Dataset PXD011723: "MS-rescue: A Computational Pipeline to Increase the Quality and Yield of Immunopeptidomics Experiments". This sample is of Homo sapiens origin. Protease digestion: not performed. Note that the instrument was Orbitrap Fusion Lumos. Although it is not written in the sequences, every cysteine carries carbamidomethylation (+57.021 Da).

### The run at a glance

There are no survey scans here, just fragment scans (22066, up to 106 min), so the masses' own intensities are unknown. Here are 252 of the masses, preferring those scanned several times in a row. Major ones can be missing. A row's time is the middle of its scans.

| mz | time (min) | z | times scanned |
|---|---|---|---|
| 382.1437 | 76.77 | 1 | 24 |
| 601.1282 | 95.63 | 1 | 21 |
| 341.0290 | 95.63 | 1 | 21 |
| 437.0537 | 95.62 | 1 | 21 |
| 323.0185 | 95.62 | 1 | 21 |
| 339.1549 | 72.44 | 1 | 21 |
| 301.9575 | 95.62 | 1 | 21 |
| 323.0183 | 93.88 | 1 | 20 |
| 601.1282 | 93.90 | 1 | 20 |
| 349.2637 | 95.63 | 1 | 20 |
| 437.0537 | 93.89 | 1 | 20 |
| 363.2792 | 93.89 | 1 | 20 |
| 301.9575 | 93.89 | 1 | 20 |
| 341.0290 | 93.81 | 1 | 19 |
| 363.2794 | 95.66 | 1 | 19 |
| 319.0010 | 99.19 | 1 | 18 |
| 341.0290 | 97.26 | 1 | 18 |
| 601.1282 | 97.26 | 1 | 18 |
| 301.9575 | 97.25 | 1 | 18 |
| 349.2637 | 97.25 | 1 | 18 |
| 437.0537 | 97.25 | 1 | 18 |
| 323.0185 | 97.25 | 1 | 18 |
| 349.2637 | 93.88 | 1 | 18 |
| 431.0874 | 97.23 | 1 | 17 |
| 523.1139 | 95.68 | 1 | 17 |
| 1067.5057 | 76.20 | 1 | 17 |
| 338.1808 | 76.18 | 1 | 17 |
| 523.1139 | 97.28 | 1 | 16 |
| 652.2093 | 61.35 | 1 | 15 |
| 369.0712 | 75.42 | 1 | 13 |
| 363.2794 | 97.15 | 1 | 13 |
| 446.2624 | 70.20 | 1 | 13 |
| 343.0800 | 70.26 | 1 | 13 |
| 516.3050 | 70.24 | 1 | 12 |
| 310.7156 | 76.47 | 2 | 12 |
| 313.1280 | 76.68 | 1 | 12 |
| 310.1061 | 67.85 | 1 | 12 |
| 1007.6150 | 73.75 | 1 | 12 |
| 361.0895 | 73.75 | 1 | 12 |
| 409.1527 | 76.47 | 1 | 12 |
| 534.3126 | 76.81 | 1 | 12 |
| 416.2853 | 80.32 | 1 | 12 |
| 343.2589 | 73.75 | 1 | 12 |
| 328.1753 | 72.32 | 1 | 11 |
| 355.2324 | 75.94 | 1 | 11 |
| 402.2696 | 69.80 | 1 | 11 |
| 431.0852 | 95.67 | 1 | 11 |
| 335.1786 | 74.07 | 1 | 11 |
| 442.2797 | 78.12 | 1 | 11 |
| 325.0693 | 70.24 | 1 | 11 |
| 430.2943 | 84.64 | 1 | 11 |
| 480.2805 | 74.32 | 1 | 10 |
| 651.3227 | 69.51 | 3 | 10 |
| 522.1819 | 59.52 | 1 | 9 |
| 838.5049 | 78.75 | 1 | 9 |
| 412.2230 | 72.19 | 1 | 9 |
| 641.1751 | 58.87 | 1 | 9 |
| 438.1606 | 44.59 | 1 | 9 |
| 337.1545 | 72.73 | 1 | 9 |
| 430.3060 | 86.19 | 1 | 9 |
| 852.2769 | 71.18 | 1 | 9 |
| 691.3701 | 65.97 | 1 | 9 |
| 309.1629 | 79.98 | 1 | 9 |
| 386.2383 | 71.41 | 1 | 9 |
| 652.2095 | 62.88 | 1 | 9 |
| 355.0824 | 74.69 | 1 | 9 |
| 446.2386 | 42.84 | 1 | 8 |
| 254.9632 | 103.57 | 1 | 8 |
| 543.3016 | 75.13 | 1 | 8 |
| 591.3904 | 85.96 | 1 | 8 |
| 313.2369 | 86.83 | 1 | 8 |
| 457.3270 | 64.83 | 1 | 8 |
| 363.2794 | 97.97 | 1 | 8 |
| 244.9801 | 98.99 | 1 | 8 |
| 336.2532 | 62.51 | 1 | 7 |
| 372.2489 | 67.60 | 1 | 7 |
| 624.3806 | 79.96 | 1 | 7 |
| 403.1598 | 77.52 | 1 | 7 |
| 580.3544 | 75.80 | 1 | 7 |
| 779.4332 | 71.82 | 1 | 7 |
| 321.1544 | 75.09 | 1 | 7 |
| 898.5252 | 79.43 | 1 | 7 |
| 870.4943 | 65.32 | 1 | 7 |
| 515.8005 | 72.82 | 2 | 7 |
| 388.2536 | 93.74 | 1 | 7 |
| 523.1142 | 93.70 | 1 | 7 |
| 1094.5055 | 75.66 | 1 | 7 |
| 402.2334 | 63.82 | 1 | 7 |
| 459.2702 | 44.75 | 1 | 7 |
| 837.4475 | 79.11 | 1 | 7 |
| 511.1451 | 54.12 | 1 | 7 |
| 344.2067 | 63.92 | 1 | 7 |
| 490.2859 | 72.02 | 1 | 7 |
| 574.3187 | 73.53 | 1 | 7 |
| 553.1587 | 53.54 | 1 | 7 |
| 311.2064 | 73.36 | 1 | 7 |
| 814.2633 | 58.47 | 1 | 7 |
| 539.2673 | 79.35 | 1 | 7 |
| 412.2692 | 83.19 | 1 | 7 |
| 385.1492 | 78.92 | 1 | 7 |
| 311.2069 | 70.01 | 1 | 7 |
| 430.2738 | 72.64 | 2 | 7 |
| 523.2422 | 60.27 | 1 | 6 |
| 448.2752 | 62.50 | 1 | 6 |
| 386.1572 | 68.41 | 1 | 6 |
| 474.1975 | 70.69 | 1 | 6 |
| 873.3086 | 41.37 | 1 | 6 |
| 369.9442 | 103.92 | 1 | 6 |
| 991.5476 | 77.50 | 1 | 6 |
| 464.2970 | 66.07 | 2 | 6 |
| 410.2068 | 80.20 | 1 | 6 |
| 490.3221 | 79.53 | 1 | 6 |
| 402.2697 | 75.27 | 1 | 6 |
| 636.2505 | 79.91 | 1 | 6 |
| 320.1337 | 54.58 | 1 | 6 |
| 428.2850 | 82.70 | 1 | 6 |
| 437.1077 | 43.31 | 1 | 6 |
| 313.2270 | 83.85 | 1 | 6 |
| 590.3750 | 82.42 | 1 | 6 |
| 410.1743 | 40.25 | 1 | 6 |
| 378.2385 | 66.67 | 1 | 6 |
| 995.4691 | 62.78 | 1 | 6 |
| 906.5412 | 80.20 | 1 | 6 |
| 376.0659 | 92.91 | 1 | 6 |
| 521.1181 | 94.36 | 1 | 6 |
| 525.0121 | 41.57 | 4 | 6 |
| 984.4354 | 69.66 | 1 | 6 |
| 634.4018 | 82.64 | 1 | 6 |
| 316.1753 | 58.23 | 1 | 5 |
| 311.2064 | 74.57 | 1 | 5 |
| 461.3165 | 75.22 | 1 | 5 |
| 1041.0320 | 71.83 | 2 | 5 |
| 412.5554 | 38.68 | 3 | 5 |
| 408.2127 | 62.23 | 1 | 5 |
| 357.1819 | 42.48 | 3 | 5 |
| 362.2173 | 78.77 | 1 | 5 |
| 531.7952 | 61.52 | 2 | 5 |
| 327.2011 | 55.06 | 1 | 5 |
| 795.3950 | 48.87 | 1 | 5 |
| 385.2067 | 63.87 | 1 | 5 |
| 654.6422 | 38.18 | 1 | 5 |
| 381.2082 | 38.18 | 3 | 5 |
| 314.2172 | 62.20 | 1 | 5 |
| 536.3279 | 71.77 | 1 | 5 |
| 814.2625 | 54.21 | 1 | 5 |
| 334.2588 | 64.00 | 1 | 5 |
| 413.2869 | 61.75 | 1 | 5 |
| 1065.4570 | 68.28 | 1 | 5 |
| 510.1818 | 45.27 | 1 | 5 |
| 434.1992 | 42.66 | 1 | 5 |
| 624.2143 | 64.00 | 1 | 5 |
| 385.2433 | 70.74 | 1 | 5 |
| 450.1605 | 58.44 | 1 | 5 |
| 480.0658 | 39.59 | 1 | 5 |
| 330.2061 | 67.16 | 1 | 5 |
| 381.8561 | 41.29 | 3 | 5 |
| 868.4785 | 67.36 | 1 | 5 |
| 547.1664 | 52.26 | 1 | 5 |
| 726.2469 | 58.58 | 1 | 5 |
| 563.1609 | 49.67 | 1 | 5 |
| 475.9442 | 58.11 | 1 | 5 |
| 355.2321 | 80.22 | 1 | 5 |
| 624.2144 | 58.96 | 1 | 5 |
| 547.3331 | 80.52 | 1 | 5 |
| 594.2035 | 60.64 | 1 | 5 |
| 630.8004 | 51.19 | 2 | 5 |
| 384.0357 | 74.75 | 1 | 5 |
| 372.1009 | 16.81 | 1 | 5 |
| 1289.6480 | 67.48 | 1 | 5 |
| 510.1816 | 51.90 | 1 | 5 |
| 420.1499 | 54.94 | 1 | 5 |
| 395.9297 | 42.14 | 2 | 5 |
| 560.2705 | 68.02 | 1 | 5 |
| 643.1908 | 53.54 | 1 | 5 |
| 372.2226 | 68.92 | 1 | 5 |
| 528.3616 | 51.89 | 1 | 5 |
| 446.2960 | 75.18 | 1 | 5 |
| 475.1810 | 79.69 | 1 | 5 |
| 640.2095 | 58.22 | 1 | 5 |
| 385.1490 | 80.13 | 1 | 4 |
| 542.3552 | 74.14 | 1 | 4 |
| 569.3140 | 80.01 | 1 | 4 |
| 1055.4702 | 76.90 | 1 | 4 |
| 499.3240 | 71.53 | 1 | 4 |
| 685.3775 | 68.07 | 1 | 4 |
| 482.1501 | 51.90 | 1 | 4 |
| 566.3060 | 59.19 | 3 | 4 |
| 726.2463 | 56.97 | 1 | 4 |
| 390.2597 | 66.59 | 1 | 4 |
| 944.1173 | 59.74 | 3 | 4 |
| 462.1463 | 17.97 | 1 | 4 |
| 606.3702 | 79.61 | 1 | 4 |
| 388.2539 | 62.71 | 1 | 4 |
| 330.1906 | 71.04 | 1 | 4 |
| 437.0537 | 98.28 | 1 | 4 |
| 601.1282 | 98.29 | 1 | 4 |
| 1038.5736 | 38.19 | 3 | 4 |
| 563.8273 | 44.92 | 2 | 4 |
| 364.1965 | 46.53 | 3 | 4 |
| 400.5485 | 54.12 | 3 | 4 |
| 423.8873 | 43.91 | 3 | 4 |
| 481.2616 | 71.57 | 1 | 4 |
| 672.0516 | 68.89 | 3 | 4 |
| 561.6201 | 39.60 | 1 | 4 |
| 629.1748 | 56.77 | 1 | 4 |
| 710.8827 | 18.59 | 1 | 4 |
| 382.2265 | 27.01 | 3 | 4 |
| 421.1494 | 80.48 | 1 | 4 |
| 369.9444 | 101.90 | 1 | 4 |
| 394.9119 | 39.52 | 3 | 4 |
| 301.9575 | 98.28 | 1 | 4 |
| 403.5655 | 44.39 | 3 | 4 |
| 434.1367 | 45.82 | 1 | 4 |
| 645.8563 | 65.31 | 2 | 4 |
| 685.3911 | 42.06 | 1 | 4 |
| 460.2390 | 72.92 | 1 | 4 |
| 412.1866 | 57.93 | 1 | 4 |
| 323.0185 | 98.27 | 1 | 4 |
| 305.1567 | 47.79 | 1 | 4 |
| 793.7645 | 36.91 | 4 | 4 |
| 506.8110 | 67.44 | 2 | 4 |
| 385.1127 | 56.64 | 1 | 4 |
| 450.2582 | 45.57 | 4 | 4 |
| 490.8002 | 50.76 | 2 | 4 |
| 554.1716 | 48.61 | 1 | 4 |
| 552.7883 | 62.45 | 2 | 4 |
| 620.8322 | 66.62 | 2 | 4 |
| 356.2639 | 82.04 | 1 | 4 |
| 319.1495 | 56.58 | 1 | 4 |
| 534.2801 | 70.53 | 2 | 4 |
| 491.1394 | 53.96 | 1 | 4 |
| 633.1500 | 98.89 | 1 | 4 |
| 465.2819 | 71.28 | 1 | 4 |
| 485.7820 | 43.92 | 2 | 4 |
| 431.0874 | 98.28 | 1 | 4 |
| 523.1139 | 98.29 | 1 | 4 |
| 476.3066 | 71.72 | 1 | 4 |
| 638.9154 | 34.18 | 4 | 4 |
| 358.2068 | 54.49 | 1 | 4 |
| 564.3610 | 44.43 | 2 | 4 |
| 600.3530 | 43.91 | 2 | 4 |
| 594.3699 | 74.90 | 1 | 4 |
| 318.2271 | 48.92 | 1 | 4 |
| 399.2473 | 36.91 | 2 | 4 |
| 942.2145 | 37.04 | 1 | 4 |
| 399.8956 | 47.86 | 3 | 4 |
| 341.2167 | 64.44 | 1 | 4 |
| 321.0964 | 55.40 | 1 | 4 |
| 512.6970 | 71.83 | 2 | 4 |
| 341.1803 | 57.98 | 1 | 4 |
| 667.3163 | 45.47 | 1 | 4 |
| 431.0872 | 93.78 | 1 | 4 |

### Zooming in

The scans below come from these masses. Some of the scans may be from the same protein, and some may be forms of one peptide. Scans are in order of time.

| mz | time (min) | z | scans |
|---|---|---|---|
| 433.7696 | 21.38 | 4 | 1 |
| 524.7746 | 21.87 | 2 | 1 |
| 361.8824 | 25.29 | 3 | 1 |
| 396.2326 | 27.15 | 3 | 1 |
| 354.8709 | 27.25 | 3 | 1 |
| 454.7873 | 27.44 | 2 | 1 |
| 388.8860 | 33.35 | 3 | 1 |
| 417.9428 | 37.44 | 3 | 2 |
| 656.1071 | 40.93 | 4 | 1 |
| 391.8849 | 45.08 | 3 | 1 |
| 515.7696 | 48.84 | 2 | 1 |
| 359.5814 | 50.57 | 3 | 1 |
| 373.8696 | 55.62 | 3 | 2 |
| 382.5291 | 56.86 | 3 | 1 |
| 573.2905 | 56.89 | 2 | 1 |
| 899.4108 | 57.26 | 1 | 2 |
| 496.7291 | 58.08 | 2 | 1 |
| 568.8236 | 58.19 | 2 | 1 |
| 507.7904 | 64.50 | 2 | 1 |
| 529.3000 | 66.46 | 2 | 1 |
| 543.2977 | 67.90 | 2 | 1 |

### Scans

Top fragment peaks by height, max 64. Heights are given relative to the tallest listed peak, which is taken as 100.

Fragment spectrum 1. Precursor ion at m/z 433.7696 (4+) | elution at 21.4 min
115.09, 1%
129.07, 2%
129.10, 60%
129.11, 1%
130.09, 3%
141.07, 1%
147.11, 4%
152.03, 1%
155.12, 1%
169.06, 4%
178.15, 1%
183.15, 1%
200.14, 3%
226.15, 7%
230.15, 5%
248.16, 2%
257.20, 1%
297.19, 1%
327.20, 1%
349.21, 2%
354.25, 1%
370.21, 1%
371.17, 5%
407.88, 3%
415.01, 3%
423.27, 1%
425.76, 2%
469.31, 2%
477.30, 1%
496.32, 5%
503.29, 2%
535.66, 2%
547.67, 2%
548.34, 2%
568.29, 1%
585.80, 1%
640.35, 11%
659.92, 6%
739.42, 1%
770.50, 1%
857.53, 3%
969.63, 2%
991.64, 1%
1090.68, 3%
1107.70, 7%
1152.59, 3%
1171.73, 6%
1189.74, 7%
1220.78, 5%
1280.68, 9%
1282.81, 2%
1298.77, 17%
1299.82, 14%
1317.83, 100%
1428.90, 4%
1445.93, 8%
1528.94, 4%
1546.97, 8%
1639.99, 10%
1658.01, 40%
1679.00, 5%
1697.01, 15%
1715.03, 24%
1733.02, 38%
Peptide candidates:
- GQTKPIFRKKAKTTK | very high, 99%
Source protein: Large ribosomal subunit protein eL42 (RPL36A, P83881) (or a close relative)
Interpreted peaks: y1-18 = 129.10 | y1-17 = 130.09 | y1 = 147.11 | b2-17 = 169.06 | internal KA = 200.14 | internal KP = 226.15 | y2-18 = 230.15 | y2 = 248.16 | internal KK = 257.20 | internal TKP = 327.20 | y3 = 349.21 | y4 = 477.30 | y5 = 548.34 | internal PIFRKK = 770.50 | y9 = 1107.70 | y10 = 1220.78 | y11-18 = 1299.82 | y11 = 1317.83 | y12-17 = 1428.90 | y12 = 1445.93 | y13 = 1546.97 | y14-17 = 1658.01

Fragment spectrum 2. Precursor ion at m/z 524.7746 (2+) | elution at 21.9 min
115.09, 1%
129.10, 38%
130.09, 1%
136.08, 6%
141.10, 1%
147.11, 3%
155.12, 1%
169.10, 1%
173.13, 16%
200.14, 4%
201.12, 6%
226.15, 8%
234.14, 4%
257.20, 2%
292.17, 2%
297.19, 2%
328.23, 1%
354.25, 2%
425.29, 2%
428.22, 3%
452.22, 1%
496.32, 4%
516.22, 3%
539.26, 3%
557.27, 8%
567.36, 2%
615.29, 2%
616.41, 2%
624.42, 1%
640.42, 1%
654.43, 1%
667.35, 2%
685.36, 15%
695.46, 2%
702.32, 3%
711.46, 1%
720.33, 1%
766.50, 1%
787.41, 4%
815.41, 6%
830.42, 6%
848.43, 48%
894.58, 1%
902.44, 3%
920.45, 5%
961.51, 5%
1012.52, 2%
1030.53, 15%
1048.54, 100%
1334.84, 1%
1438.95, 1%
Peptide candidates:
- SLYKEGHSK | very high, 99%
Source protein: Chromodomain-helicase-DNA-binding protein 4 (CHD4, Q14839) (or a close relative)
Interpreted peaks: y1-18 = 129.10 | y1-17 = 130.09 | immonium Y = 136.08 | y1 = 147.11 | a2 = 173.13 | b2 = 201.12 | y2 = 234.14 | y4 = 428.22 | internal KEGH = 452.22 | y5-18 = 539.26 | y5 = 557.27 | y6-18 = 667.35 | y6 = 685.36 | a7 = 787.41 | b7 = 815.41 | y7-18 = 830.42 | y7 = 848.43 | b8 = 902.44 | y8 = 961.51 | parent = 1048.54

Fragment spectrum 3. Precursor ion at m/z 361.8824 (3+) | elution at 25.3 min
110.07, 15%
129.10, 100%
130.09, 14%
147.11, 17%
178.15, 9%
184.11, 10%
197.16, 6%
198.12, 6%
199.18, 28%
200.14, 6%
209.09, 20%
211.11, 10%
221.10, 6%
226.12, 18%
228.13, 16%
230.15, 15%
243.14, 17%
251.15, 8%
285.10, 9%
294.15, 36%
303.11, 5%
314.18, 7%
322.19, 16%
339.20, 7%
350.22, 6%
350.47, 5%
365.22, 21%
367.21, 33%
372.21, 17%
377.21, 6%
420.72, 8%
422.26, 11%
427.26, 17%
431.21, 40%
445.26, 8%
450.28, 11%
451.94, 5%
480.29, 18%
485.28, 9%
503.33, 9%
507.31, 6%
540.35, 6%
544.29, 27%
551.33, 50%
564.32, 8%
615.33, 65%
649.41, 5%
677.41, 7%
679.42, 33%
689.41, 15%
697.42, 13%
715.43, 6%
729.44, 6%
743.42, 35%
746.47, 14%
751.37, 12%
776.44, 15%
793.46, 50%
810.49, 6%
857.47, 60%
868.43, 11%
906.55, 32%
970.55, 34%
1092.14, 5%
Peptide candidates:
- ILNKAIHM(+15.99)K | very high, 99%
Source protein: Serine/threonine-protein kinase ATR (ATR, Q13535)
Interpreted peaks: immonium H = 110.07 | y1-18 = 129.10 | y1-17 = 130.09 | y1 = 147.11 | a2 = 199.18 | y2-64 = 230.15 | y2 = 294.15 | internal NKA = 314.18 | internal AIH = 322.19 | y3-64 = 367.21 | y6^2 = 372.21 | y7-17^2 = 420.72 | internal LNKA = 427.26 | y3 = 431.21 | internal KAIH = 450.28 | y4-64 = 480.29 | b5 = 540.35 | y4 = 544.29 | y5-64 = 551.33 | y5 = 615.33 | y6-64 = 679.42 | y6 = 743.42 | y7-64 = 793.46 | y7 = 857.47 | y8-64 = 906.55 | y8 = 970.55

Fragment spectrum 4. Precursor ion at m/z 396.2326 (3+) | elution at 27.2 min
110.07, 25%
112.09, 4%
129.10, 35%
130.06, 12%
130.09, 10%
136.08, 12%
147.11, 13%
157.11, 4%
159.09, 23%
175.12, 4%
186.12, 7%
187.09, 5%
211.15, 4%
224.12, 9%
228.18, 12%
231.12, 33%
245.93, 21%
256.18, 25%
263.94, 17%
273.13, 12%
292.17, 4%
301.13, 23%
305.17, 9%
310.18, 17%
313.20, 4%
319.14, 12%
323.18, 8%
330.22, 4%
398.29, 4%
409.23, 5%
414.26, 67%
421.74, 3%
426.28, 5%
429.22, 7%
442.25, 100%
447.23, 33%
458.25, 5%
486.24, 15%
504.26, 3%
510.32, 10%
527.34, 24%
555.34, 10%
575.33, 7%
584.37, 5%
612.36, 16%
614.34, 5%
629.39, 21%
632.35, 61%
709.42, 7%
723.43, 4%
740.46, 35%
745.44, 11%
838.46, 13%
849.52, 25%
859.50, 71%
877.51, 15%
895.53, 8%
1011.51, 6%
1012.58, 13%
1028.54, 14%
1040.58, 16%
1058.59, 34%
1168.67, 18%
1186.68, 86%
Peptide candidates:
- RVWLGKHYK | very high, 99%
Source protein: SWI/SNF complex subunit SMARCC1 (SMARCC1, Q92922)
Interpreted peaks: immonium H = 110.07 | immonium R-17 = 112.09 | y1-18 = 129.10 | y1-17 = 130.09 | immonium Y = 136.08 | y1 = 147.11 | immonium W = 159.09 | internal GK = 186.12 | y3^2 = 224.12 | a2 = 228.18 | b2 = 256.18 | internal HY-28 = 273.13 | y2-18 = 292.17 | internal HY = 301.13 | y2 = 310.18 | internal GKH = 323.18 | a3 = 414.26 | y3-18 = 429.22 | b3 = 442.25 | y3 = 447.23 | internal GKHY = 486.24 | a4 = 527.34 | b4 = 555.34 | y4 = 575.33 | a5 = 584.37 | b5 = 612.36 | y5 = 632.35 | b6-17 = 723.43 | b6 = 740.46 | y6 = 745.44 | a7 = 849.52 | b7-18 = 859.50 | b7 = 877.51 | a8 = 1012.58 | b8 = 1040.58 | parent = 1186.68

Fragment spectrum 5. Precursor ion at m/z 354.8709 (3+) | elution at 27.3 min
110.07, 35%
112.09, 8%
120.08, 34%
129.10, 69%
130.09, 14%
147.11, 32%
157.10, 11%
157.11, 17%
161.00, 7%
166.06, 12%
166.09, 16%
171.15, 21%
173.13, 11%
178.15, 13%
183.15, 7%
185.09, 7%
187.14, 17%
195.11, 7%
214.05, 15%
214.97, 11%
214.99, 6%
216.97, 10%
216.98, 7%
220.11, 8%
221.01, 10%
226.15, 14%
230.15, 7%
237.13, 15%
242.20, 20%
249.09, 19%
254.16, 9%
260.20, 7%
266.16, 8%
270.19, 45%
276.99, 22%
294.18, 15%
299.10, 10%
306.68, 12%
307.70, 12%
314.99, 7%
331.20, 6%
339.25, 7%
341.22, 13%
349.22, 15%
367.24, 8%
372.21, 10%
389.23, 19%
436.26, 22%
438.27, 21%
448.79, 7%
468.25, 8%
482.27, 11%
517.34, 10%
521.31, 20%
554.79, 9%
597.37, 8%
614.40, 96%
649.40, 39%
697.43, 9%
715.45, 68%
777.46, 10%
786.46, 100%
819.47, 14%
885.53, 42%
Peptide candidates:
- VTM(+15.99)TPTRLK | very high, 99%
Source protein: Rho GTPase-activating protein 19 (ARHGAP19, Q14CB8)
Interpreted peaks: immonium R-17 = 112.09 | y1-18 = 129.10 | y1-17 = 130.09 | y1 = 147.11 | a2 = 173.13 | y2 = 260.20 | y5^2 = 307.70 | y6-18^2 = 349.22 | y8^2 = 482.27 | y4 = 517.34 | y5-17 = 597.37 | y5 = 614.40 | y6-18 = 697.43 | y6 = 715.45

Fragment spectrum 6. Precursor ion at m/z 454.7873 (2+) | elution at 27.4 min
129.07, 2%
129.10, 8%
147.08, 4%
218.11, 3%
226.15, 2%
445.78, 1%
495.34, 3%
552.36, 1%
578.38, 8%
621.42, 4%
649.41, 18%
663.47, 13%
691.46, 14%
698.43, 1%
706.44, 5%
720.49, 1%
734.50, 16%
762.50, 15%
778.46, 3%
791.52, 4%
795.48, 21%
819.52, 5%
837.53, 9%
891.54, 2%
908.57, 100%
Peptide candidates:
- LPRKPVAGA | very high, 99%
Source protein: COP9 signalosome complex subunit 8 (COPS8, Q99627)
Interpreted peaks: y2-18 = 129.07 | y2 = 147.08 | y3 = 218.11 | parent-18^2 = 445.78 | b4 = 495.34 | internal PRKPV = 578.38 | internal PRKPVA = 649.41 | a6 = 663.47 | b6 = 691.46 | y7 = 698.43 | a7 = 734.50 | b7 = 762.50 | y8-17 = 778.46 | a8 = 791.52 | y8 = 795.48 | b8 = 819.52 | parent = 908.57

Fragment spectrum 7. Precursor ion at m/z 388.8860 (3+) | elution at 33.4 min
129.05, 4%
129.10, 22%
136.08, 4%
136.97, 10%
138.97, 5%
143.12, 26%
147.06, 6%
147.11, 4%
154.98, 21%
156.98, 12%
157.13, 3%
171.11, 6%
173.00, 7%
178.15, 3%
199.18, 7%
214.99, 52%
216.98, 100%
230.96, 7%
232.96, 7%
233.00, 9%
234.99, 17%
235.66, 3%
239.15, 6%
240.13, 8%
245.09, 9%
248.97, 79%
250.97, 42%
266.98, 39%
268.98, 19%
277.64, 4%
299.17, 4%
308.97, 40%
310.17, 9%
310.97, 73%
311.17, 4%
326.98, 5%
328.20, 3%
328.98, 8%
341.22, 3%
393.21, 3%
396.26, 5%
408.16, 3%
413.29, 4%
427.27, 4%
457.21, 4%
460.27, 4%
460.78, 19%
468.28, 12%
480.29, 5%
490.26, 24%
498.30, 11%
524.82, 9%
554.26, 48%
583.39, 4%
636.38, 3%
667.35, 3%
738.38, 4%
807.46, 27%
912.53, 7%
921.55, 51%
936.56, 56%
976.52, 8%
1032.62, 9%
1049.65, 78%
Peptide candidates:
- AVQKAIPM(+15.99)YK | high, 90%
Source protein: V-type proton ATPase subunit E 1 (ATP6V1E1, P36543)
Interpreted peaks: y1-18 = 129.10 | immonium Y = 136.08 | a2 = 143.12 | y1 = 147.11 | b2 = 171.11 | y4^2 = 277.64 | b3 = 299.17 | y2 = 310.17 | y3-64 = 393.21 | b4 = 427.27 | y3 = 457.21 | b5-18 = 480.29 | y4-64 = 490.26 | b5 = 498.30 | y4 = 554.26 | y5 = 667.35 | y6 = 738.38

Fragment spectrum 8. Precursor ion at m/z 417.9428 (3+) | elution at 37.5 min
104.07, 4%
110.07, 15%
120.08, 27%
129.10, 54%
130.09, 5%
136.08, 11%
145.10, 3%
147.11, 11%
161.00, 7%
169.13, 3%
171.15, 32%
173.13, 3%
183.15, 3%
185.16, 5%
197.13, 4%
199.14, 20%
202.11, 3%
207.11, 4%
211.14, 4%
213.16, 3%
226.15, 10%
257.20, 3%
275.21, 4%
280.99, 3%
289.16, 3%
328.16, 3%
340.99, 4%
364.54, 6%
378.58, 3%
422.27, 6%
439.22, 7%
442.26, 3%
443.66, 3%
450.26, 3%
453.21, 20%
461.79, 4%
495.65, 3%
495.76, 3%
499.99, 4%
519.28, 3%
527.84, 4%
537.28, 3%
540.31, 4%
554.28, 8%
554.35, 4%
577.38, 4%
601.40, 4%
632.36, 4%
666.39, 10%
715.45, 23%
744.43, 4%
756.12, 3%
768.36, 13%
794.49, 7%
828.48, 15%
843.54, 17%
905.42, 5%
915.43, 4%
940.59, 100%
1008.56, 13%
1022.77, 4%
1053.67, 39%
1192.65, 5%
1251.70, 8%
Peptide candidates:
- VVLPKNVNLKK | very high, 99%
Source protein: SWI/SNF complex subunit SMARCC1 (SMARCC1, Q92922)
Interpreted peaks: y1-18 = 129.10 | y1-17 = 130.09 | y1 = 147.11 | a2 = 171.15 | internal LP-28 = 183.15 | internal VL-28 = 185.16 | b2 = 199.14 | internal LP = 211.14 | internal VL = 213.16 | internal PK = 226.15 | y2-18 = 257.20 | y2 = 275.21 | internal NVN = 328.16 | y7^2 = 422.27 | y5 = 601.40 | internal PKNVNL = 666.39 | y6 = 715.45 | y7 = 843.54 | y8 = 940.59 | y9 = 1053.67

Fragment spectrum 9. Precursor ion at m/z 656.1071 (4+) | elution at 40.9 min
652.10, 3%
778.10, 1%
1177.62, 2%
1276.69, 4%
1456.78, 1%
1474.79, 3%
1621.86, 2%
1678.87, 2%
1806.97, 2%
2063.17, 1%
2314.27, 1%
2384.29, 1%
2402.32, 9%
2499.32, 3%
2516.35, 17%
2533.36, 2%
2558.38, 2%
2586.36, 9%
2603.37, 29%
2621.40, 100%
Peptide candidates:
- QYNRRFVNVVPTFGKKKGPNANS | high, 90%
Source protein: Ubiquitin-like FUBI-ribosomal protein eS30 fusion protein (FAU, P62861)
Interpreted peaks: b9 = 1177.62 | b10 = 1276.69 | b12-18 = 1456.78 | b12 = 1474.79 | b13 = 1621.86 | b14 = 1678.87 | b15 = 1806.97 | b17 = 2063.17 | b20-17 = 2314.27 | b21-18 = 2384.29 | b21 = 2402.32 | b22-17 = 2499.32 | b22 = 2516.35 | parent = 2621.40

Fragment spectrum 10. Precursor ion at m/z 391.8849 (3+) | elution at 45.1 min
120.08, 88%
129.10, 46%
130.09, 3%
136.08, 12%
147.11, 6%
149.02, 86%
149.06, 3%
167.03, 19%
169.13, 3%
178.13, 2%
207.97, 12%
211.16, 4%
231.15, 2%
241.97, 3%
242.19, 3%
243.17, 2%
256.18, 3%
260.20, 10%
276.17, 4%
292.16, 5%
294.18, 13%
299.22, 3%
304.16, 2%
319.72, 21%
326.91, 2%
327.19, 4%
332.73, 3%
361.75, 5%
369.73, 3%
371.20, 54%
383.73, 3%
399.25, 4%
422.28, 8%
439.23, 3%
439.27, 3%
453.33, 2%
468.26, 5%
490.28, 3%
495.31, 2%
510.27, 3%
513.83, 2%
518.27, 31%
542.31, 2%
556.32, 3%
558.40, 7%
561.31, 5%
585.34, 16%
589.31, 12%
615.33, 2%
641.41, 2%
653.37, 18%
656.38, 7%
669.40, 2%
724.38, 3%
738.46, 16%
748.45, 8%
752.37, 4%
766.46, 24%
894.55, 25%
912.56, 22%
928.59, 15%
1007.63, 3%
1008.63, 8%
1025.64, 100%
Peptide candidates:
- RVDFAYKFK | very high, 99%
Source protein: Polyhomeotic-like protein 2 (PHC2, Q8IXK0)
Interpreted peaks: b2-17^2 = 120.08 | y1-18 = 129.10 | y1-17 = 130.09 | immonium Y = 136.08 | y1 = 147.11 | b2 = 256.18 | y2-18 = 276.17 | y2 = 294.18 | b3 = 371.20 | y3 = 422.28 | internal YKF = 439.23 | a4 = 490.28 | internal FAYK = 510.27 | b4 = 518.27 | a5 = 561.31 | y4 = 585.34 | b5 = 589.31 | y5 = 656.38 | a6 = 724.38 | b6 = 752.37
Likely co-fragmented peptide: FPVRDGKIKL, 3+, precursor 391.58. Ions: y2 = 260.20 | y5 = 558.40 | b5 = 615.33 | y8 = 928.59 | y9 = 1025.64

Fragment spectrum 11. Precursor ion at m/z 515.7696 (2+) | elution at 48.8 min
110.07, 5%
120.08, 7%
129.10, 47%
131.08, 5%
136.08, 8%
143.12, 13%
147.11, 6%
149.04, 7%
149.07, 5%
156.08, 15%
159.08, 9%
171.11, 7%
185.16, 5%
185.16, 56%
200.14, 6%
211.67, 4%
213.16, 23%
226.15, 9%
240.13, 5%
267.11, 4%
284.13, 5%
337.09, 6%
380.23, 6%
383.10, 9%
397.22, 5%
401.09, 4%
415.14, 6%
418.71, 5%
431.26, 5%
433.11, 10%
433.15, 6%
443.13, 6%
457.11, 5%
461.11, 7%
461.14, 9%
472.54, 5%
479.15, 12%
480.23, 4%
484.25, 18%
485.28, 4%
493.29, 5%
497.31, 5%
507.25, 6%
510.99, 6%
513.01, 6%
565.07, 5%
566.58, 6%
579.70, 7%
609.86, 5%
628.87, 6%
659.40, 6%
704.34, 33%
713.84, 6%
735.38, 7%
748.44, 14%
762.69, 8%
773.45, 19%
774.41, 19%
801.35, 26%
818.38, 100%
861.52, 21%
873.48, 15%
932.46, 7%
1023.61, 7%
Peptide candidates:
- VLNGYSLQH | very high, 99%
Source protein: Chromodomain-helicase-DNA-binding protein 4 (CHD4, Q14839)
Interpreted peaks: immonium H = 110.07 | immonium Y = 136.08 | y1 = 156.08 | a2 = 185.16 | b2 = 213.16 | y2-17 = 267.11 | y2 = 284.13 | y3 = 397.22 | y4 = 484.25 | parent-17^2 = 507.25 | y6 = 704.34 | y7-17 = 801.35 | y7 = 818.38

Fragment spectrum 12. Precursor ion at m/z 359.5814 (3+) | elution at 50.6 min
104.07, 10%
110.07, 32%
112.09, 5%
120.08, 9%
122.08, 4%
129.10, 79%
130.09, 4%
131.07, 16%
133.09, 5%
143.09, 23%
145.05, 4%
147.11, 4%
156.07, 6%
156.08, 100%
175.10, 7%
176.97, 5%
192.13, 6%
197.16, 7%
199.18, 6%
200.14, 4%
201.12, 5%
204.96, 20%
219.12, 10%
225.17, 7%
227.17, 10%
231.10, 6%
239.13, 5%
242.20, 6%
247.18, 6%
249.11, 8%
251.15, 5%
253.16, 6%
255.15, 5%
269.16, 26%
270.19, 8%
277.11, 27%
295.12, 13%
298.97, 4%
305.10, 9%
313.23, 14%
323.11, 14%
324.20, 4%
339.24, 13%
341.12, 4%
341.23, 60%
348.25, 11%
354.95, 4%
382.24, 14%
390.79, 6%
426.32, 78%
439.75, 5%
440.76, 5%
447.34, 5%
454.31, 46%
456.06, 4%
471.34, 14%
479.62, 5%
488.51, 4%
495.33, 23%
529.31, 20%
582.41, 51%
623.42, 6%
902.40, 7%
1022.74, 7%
Peptide candidates:
- RIAIKILIH | very high, 99%
Source protein: Sodium channel protein type 8 subunit alpha (SCN8A, Q9UQD0)
Interpreted peaks: immonium H = 110.07 | immonium R-17 = 112.09 | y1 = 156.08 | internal IL-28 = 199.18 | internal IL = 227.17 | a2 = 242.20 | y2-18 = 251.15 | b2-17 = 253.16 | y2 = 269.16 | b2 = 270.19 | a3 = 313.23 | b3-17 = 324.20 | b6-18^2 = 339.24 | b3 = 341.23 | b6^2 = 348.25 | y3 = 382.24 | a4 = 426.32 | b4 = 454.31 | y4 = 495.33 | b5 = 582.41 | y5 = 623.42

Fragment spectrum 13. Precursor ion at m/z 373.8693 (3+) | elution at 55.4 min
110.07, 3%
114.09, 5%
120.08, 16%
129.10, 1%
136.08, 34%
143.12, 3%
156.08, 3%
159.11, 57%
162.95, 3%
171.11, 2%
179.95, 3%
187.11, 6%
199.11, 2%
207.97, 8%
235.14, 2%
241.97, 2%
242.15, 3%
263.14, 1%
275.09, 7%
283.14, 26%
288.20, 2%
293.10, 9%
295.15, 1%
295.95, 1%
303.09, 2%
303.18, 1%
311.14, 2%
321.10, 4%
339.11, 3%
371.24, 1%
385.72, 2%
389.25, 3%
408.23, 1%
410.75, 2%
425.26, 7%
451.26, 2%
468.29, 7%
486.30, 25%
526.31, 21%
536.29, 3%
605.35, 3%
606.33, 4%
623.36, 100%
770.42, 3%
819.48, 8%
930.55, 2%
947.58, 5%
Peptide candidates:
- SVYFPTLRH | very high, 99%
Source protein: Putative RRN3-like protein RRN3P2 (RRN3P2, A6NIE6) (or a close relative)
Interpreted peaks: immonium H = 110.07 | immonium F = 120.08 | immonium Y = 136.08 | y1 = 156.08 | a2 = 159.11 | internal PT-28 = 171.11 | b2 = 187.11 | internal PT = 199.11 | internal VY-28 = 235.14 | internal VY = 263.14 | internal YF-28 = 283.14 | y2-17 = 295.15 | y5-18^2 = 303.18 | internal YF = 311.14 | internal TLR = 371.24 | y6^2 = 385.72 | y3-17 = 408.23 | y3 = 425.26 | internal PTLR = 468.29 | y4 = 526.31 | y5-18 = 605.35 | y5-17 = 606.33 | y5 = 623.36 | y6 = 770.42

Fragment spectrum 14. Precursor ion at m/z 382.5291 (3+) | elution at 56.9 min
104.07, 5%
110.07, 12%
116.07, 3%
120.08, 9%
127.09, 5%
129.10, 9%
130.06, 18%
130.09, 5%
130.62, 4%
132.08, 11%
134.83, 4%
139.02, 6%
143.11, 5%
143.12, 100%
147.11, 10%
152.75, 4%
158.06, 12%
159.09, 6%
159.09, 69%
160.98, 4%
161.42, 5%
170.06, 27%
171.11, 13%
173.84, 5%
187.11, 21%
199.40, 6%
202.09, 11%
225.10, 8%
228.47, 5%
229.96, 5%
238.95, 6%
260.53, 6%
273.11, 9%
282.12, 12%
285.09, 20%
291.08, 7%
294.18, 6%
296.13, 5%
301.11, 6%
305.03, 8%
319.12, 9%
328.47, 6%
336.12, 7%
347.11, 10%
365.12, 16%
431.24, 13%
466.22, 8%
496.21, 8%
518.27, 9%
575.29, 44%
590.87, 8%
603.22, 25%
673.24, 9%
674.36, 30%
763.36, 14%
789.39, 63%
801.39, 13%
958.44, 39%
Peptide candidates:
- AVWDVGSHFK | very high, 99%
Source protein: ADP-ribosylation factor-like protein 17 (ARL17A, Q8IVW1)
Interpreted peaks: immonium H = 110.07 | immonium F = 120.08 | y1-18 = 129.10 | y1-17 = 130.09 | a2 = 143.12 | y1 = 147.11 | immonium W = 159.09 | b2 = 171.11 | internal SH = 225.10 | internal GSH = 282.12 | y2 = 294.18 | y3 = 431.24 | y4 = 518.27 | y5 = 575.29 | y6 = 674.36 | y7 = 789.39 | y8-17 = 958.44

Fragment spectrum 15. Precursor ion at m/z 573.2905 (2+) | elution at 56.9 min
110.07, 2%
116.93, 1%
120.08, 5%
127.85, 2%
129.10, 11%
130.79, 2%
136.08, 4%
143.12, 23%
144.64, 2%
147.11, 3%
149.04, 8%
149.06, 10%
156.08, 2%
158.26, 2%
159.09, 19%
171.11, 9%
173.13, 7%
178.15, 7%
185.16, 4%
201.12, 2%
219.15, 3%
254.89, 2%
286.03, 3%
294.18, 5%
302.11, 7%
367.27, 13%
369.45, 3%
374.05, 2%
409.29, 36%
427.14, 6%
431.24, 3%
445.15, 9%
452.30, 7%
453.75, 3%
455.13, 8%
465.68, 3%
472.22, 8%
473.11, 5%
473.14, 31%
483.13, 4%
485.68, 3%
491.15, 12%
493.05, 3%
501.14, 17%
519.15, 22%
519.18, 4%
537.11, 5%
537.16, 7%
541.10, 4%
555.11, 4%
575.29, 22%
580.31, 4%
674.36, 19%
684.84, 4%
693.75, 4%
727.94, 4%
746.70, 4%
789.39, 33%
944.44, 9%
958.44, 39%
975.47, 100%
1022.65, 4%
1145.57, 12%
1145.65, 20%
Same neutral mass as scan 14, at another charge and at about the same time. The peaks in common include that scan's b2, y1, y2, y3, y5, y6 and y7.
Peptide candidates:
- AVWDVGSHFK | very high, 99%
Source protein: ADP-ribosylation factor-like protein 17 (ARL17A, Q8IVW1)
Interpreted peaks: immonium H = 110.07 | immonium F = 120.08 | y1-18 = 129.10 | a2 = 143.12 | y1 = 147.11 | immonium W = 159.09 | b2 = 171.11 | y2 = 294.18 | internal WD = 302.11 | y3 = 431.24 | b4 = 472.22 | y5 = 575.29 | y6 = 674.36 | y7 = 789.39 | y8-17 = 958.44 | y8 = 975.47 | parent = 1145.57

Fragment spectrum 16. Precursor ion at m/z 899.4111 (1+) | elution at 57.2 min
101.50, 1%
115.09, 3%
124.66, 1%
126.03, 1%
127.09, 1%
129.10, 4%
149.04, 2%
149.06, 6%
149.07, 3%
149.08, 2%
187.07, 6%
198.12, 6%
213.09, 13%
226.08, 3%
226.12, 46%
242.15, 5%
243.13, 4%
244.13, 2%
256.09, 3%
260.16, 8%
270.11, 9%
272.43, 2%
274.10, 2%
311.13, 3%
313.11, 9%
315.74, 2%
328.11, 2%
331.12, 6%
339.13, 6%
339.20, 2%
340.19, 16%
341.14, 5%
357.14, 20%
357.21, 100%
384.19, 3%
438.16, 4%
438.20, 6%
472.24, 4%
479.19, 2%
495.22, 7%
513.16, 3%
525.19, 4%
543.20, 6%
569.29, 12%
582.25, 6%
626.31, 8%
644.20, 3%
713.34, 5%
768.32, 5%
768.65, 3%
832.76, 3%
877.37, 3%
Peptide candidates:
- DASGPDPQL | very high, 99%
Source protein: WD repeat-containing protein 70 (WDR70, Q9NW82)
Interpreted peaks: b2 = 187.07 | internal PQ-28 = 198.12 | internal PD = 213.09 | internal PQ = 226.12 | y2-18 = 242.15 | y2 = 260.16 | internal GPD = 270.11 | b3 = 274.10 | b4-18 = 313.11 | b4 = 331.12 | y3-18 = 339.20 | internal DPQ = 341.14 | internal SGPD = 357.14 | y3 = 357.21 | internal PDPQ = 438.20 | y4 = 472.24 | b6-18 = 525.19 | b6 = 543.20 | y5 = 569.29 | y6 = 626.31 | y7 = 713.34 | b8 = 768.32

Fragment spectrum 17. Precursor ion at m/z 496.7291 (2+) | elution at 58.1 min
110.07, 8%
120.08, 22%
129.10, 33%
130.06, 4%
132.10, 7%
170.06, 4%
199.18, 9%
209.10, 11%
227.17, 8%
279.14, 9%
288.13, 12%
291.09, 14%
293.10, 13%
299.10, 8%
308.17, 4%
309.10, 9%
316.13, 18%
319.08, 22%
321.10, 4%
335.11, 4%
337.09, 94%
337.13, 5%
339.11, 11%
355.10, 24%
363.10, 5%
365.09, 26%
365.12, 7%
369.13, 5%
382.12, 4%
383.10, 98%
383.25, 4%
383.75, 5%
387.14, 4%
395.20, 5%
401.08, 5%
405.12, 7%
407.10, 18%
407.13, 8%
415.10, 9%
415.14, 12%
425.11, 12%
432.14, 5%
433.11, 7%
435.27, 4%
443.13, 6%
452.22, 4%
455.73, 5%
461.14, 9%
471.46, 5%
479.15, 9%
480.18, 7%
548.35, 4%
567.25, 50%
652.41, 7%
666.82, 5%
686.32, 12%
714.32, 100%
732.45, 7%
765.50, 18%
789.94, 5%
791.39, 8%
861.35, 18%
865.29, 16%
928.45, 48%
Peptide candidates:
- HAVSGDFM(+15.99)L | very high, 99%
Source protein: Kynurenine--oxoglutarate transaminase 1 (KYAT1, Q16773)
Interpreted peaks: immonium H = 110.07 | immonium F = 120.08 | y1 = 132.10 | b2 = 209.10 | y2 = 279.14 | b3 = 308.17 | b4 = 395.20 | b5 = 452.22 | b6 = 567.25 | a7 = 686.32 | b7 = 714.32 | y8-64 = 791.39 | b8 = 861.35

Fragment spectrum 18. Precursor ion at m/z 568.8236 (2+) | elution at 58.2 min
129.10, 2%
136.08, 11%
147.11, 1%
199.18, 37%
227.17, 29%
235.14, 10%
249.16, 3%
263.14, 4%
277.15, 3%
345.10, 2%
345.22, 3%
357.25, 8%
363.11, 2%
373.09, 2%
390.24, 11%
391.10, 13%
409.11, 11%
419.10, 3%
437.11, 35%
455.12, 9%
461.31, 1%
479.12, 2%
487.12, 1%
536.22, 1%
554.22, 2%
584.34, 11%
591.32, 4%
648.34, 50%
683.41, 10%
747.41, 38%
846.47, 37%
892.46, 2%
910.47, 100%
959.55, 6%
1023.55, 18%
Peptide candidates:
- ILYVGSM(+15.99)PLK | very high, 99%
Source protein: Exosome complex component CSL4 (EXOSC1, Q9Y3B2)
Interpreted peaks: y1-18 = 129.10 | immonium Y = 136.08 | y1 = 147.11 | a2 = 199.18 | b2 = 227.17 | internal YV-28 = 235.14 | internal LY-28 = 249.16 | internal YV = 263.14 | internal LY = 277.15 | y3 = 357.25 | b3 = 390.24 | y6-64 = 584.34 | y5 = 591.32 | y6 = 648.34 | y7-64 = 683.41 | y7 = 747.41 | y8-64 = 846.47 | y8-18 = 892.46 | y8 = 910.47 | y9-64 = 959.55 | y9 = 1023.55

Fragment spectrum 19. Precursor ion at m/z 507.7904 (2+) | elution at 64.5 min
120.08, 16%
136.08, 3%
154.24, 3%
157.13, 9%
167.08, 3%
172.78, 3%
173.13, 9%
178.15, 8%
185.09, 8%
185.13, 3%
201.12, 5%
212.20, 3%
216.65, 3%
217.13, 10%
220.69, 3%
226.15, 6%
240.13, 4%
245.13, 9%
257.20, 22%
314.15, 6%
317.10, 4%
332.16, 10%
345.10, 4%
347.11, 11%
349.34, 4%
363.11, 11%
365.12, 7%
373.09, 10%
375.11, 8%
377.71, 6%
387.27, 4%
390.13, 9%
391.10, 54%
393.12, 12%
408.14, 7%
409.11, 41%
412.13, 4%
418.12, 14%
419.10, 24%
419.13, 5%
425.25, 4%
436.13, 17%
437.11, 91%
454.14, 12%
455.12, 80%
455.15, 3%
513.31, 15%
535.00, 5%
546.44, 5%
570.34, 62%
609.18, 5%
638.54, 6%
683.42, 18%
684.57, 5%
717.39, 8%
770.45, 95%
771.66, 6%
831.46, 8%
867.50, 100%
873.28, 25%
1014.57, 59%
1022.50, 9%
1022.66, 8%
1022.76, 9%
Peptide candidates:
- FPSIGPQRL | very high, 99%
Source protein: Calcineurin-binding protein cabin-1 (CABIN1, Q9Y6J0)
Interpreted peaks: immonium F = 120.08 | a2 = 217.13 | b2 = 245.13 | b3-18 = 314.15 | b3 = 332.16 | y8-18^2 = 425.25 | y4 = 513.31 | y5 = 570.34 | y6 = 683.42 | y7 = 770.45 | y8 = 867.50 | parent = 1014.57

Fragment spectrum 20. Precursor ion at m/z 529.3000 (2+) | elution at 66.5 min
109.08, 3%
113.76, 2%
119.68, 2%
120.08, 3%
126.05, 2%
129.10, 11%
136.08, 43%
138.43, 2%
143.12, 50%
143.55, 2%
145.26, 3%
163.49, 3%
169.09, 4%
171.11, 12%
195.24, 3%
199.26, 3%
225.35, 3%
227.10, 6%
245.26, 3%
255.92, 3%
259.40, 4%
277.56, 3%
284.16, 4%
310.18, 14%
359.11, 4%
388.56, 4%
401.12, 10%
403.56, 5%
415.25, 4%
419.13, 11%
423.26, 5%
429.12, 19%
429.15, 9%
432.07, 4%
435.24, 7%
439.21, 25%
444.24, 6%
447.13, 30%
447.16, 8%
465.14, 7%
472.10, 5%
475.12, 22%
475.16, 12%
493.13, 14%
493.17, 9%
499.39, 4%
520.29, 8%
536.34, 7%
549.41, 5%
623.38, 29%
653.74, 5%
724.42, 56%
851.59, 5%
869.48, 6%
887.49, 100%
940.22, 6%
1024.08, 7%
Peptide candidates:
- GLYTSLIYK | very high, 99%
Source protein: Pleckstrin homology domain-containing family H member 2 (PLEKHH2, Q8IVE3)
Interpreted peaks: y1-18 = 129.10 | immonium Y = 136.08 | a2 = 143.12 | b2 = 171.11 | y2 = 310.18 | internal TSLI = 415.25 | y3 = 423.26 | y7-18^2 = 435.24 | y7^2 = 444.24 | parent-18^2 = 520.29 | y4 = 536.34 | y5 = 623.38 | y6 = 724.42 | y7-18 = 869.48 | y7 = 887.49

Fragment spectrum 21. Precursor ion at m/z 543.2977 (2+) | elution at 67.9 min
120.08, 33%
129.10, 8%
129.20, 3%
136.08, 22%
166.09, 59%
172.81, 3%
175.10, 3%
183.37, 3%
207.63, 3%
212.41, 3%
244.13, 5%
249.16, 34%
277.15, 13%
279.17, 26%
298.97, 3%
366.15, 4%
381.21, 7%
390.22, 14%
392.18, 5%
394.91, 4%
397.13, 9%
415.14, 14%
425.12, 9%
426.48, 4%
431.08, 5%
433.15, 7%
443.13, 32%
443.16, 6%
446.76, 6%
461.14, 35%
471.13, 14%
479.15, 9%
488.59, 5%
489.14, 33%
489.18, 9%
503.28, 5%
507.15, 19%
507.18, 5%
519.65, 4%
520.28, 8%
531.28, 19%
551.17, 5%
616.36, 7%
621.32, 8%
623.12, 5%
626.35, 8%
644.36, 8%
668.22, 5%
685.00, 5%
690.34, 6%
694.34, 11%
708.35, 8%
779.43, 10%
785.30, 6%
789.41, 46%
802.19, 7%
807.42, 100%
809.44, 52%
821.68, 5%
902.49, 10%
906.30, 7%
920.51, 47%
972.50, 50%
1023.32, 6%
Peptide candidates:
- IYDKTSVLF | very high, 99%
Source protein: Zinc finger protein 267 (ZNF267, Q14586)
Interpreted peaks: immonium F = 120.08 | immonium Y = 136.08 | y1 = 166.09 | internal DK = 244.13 | a2 = 249.16 | b2 = 277.15 | y2 = 279.17 | b3 = 392.18 | b4 = 520.28 | b5 = 621.32 | b6-18 = 690.34 | b6 = 708.35 | a7 = 779.43 | b7-18 = 789.41 | b7 = 807.42 | y7 = 809.44 | b8-18 = 902.49 | b8 = 920.51 | y8 = 972.50

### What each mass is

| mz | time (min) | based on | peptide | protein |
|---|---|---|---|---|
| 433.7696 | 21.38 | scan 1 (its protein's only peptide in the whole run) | GQTKPIFRKKAKTTK | RPL36A (or a close relative) (rests on one peptide) |
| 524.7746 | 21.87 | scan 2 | SLYKEGHSK | CHD4 (or a close relative) |
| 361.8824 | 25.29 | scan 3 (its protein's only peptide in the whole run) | ILNKAIHM(+15.99)K | ATR (rests on one peptide) |
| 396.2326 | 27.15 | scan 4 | RVWLGKHYK | SMARCC1 |
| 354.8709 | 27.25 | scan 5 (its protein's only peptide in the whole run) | VTM(+15.99)TPTRLK | ARHGAP19 (rests on one peptide) |
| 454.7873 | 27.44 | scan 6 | LPRKPVAGA | COPS8 |
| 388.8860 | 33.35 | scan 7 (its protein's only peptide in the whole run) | AVQKAIPM(+15.99)YK | ATP6V1E1 (rests on one peptide) |
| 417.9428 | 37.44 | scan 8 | VVLPKNVNLKK | SMARCC1 |
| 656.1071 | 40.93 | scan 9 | QYNRRFVNVVPTFGKKKGPNANS | FAU |
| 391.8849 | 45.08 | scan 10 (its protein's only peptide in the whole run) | RVDFAYKFK | PHC2 (rests on one peptide) |
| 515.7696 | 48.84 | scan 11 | VLNGYSLQH | CHD4 |
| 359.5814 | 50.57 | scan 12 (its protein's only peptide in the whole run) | RIAIKILIH | SCN8A (rests on one peptide) |
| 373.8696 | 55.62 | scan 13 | SVYFPTLRH | RRN3P2 (or a close relative) |
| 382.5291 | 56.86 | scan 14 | AVWDVGSHFK | ARL17A |
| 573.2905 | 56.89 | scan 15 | AVWDVGSHFK | ARL17A |
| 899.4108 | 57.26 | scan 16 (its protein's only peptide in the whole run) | DASGPDPQL | WDR70 (rests on one peptide) |
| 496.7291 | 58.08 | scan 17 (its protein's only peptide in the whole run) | HAVSGDFM(+15.99)L | KYAT1 (rests on one peptide) |
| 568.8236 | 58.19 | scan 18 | ILYVGSM(+15.99)PLK | EXOSC1 |
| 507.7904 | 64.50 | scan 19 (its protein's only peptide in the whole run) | FPSIGPQRL | CABIN1 (rests on one peptide) |
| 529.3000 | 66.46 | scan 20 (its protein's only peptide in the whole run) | GLYTSLIYK | PLEKHH2 (rests on one peptide) |
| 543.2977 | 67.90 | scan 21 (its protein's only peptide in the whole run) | IYDKTSVLF | ZNF267 (rests on one peptide) |

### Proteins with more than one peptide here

- Scans 2 and 11: 2 peptides of Chromodomain-helicase-DNA-binding protein 4 (CHD4, Q14839). These scans cover residues 767-775 and 888-896 of its 1912 residues. 1 of the peptides could also come from a close relative.
- Scans 4 and 8: 2 peptides of SWI/SNF complex subunit SMARCC1 (SMARCC1, Q92922). These scans cover residues 56-64 and 383-393 of its 1105 residues.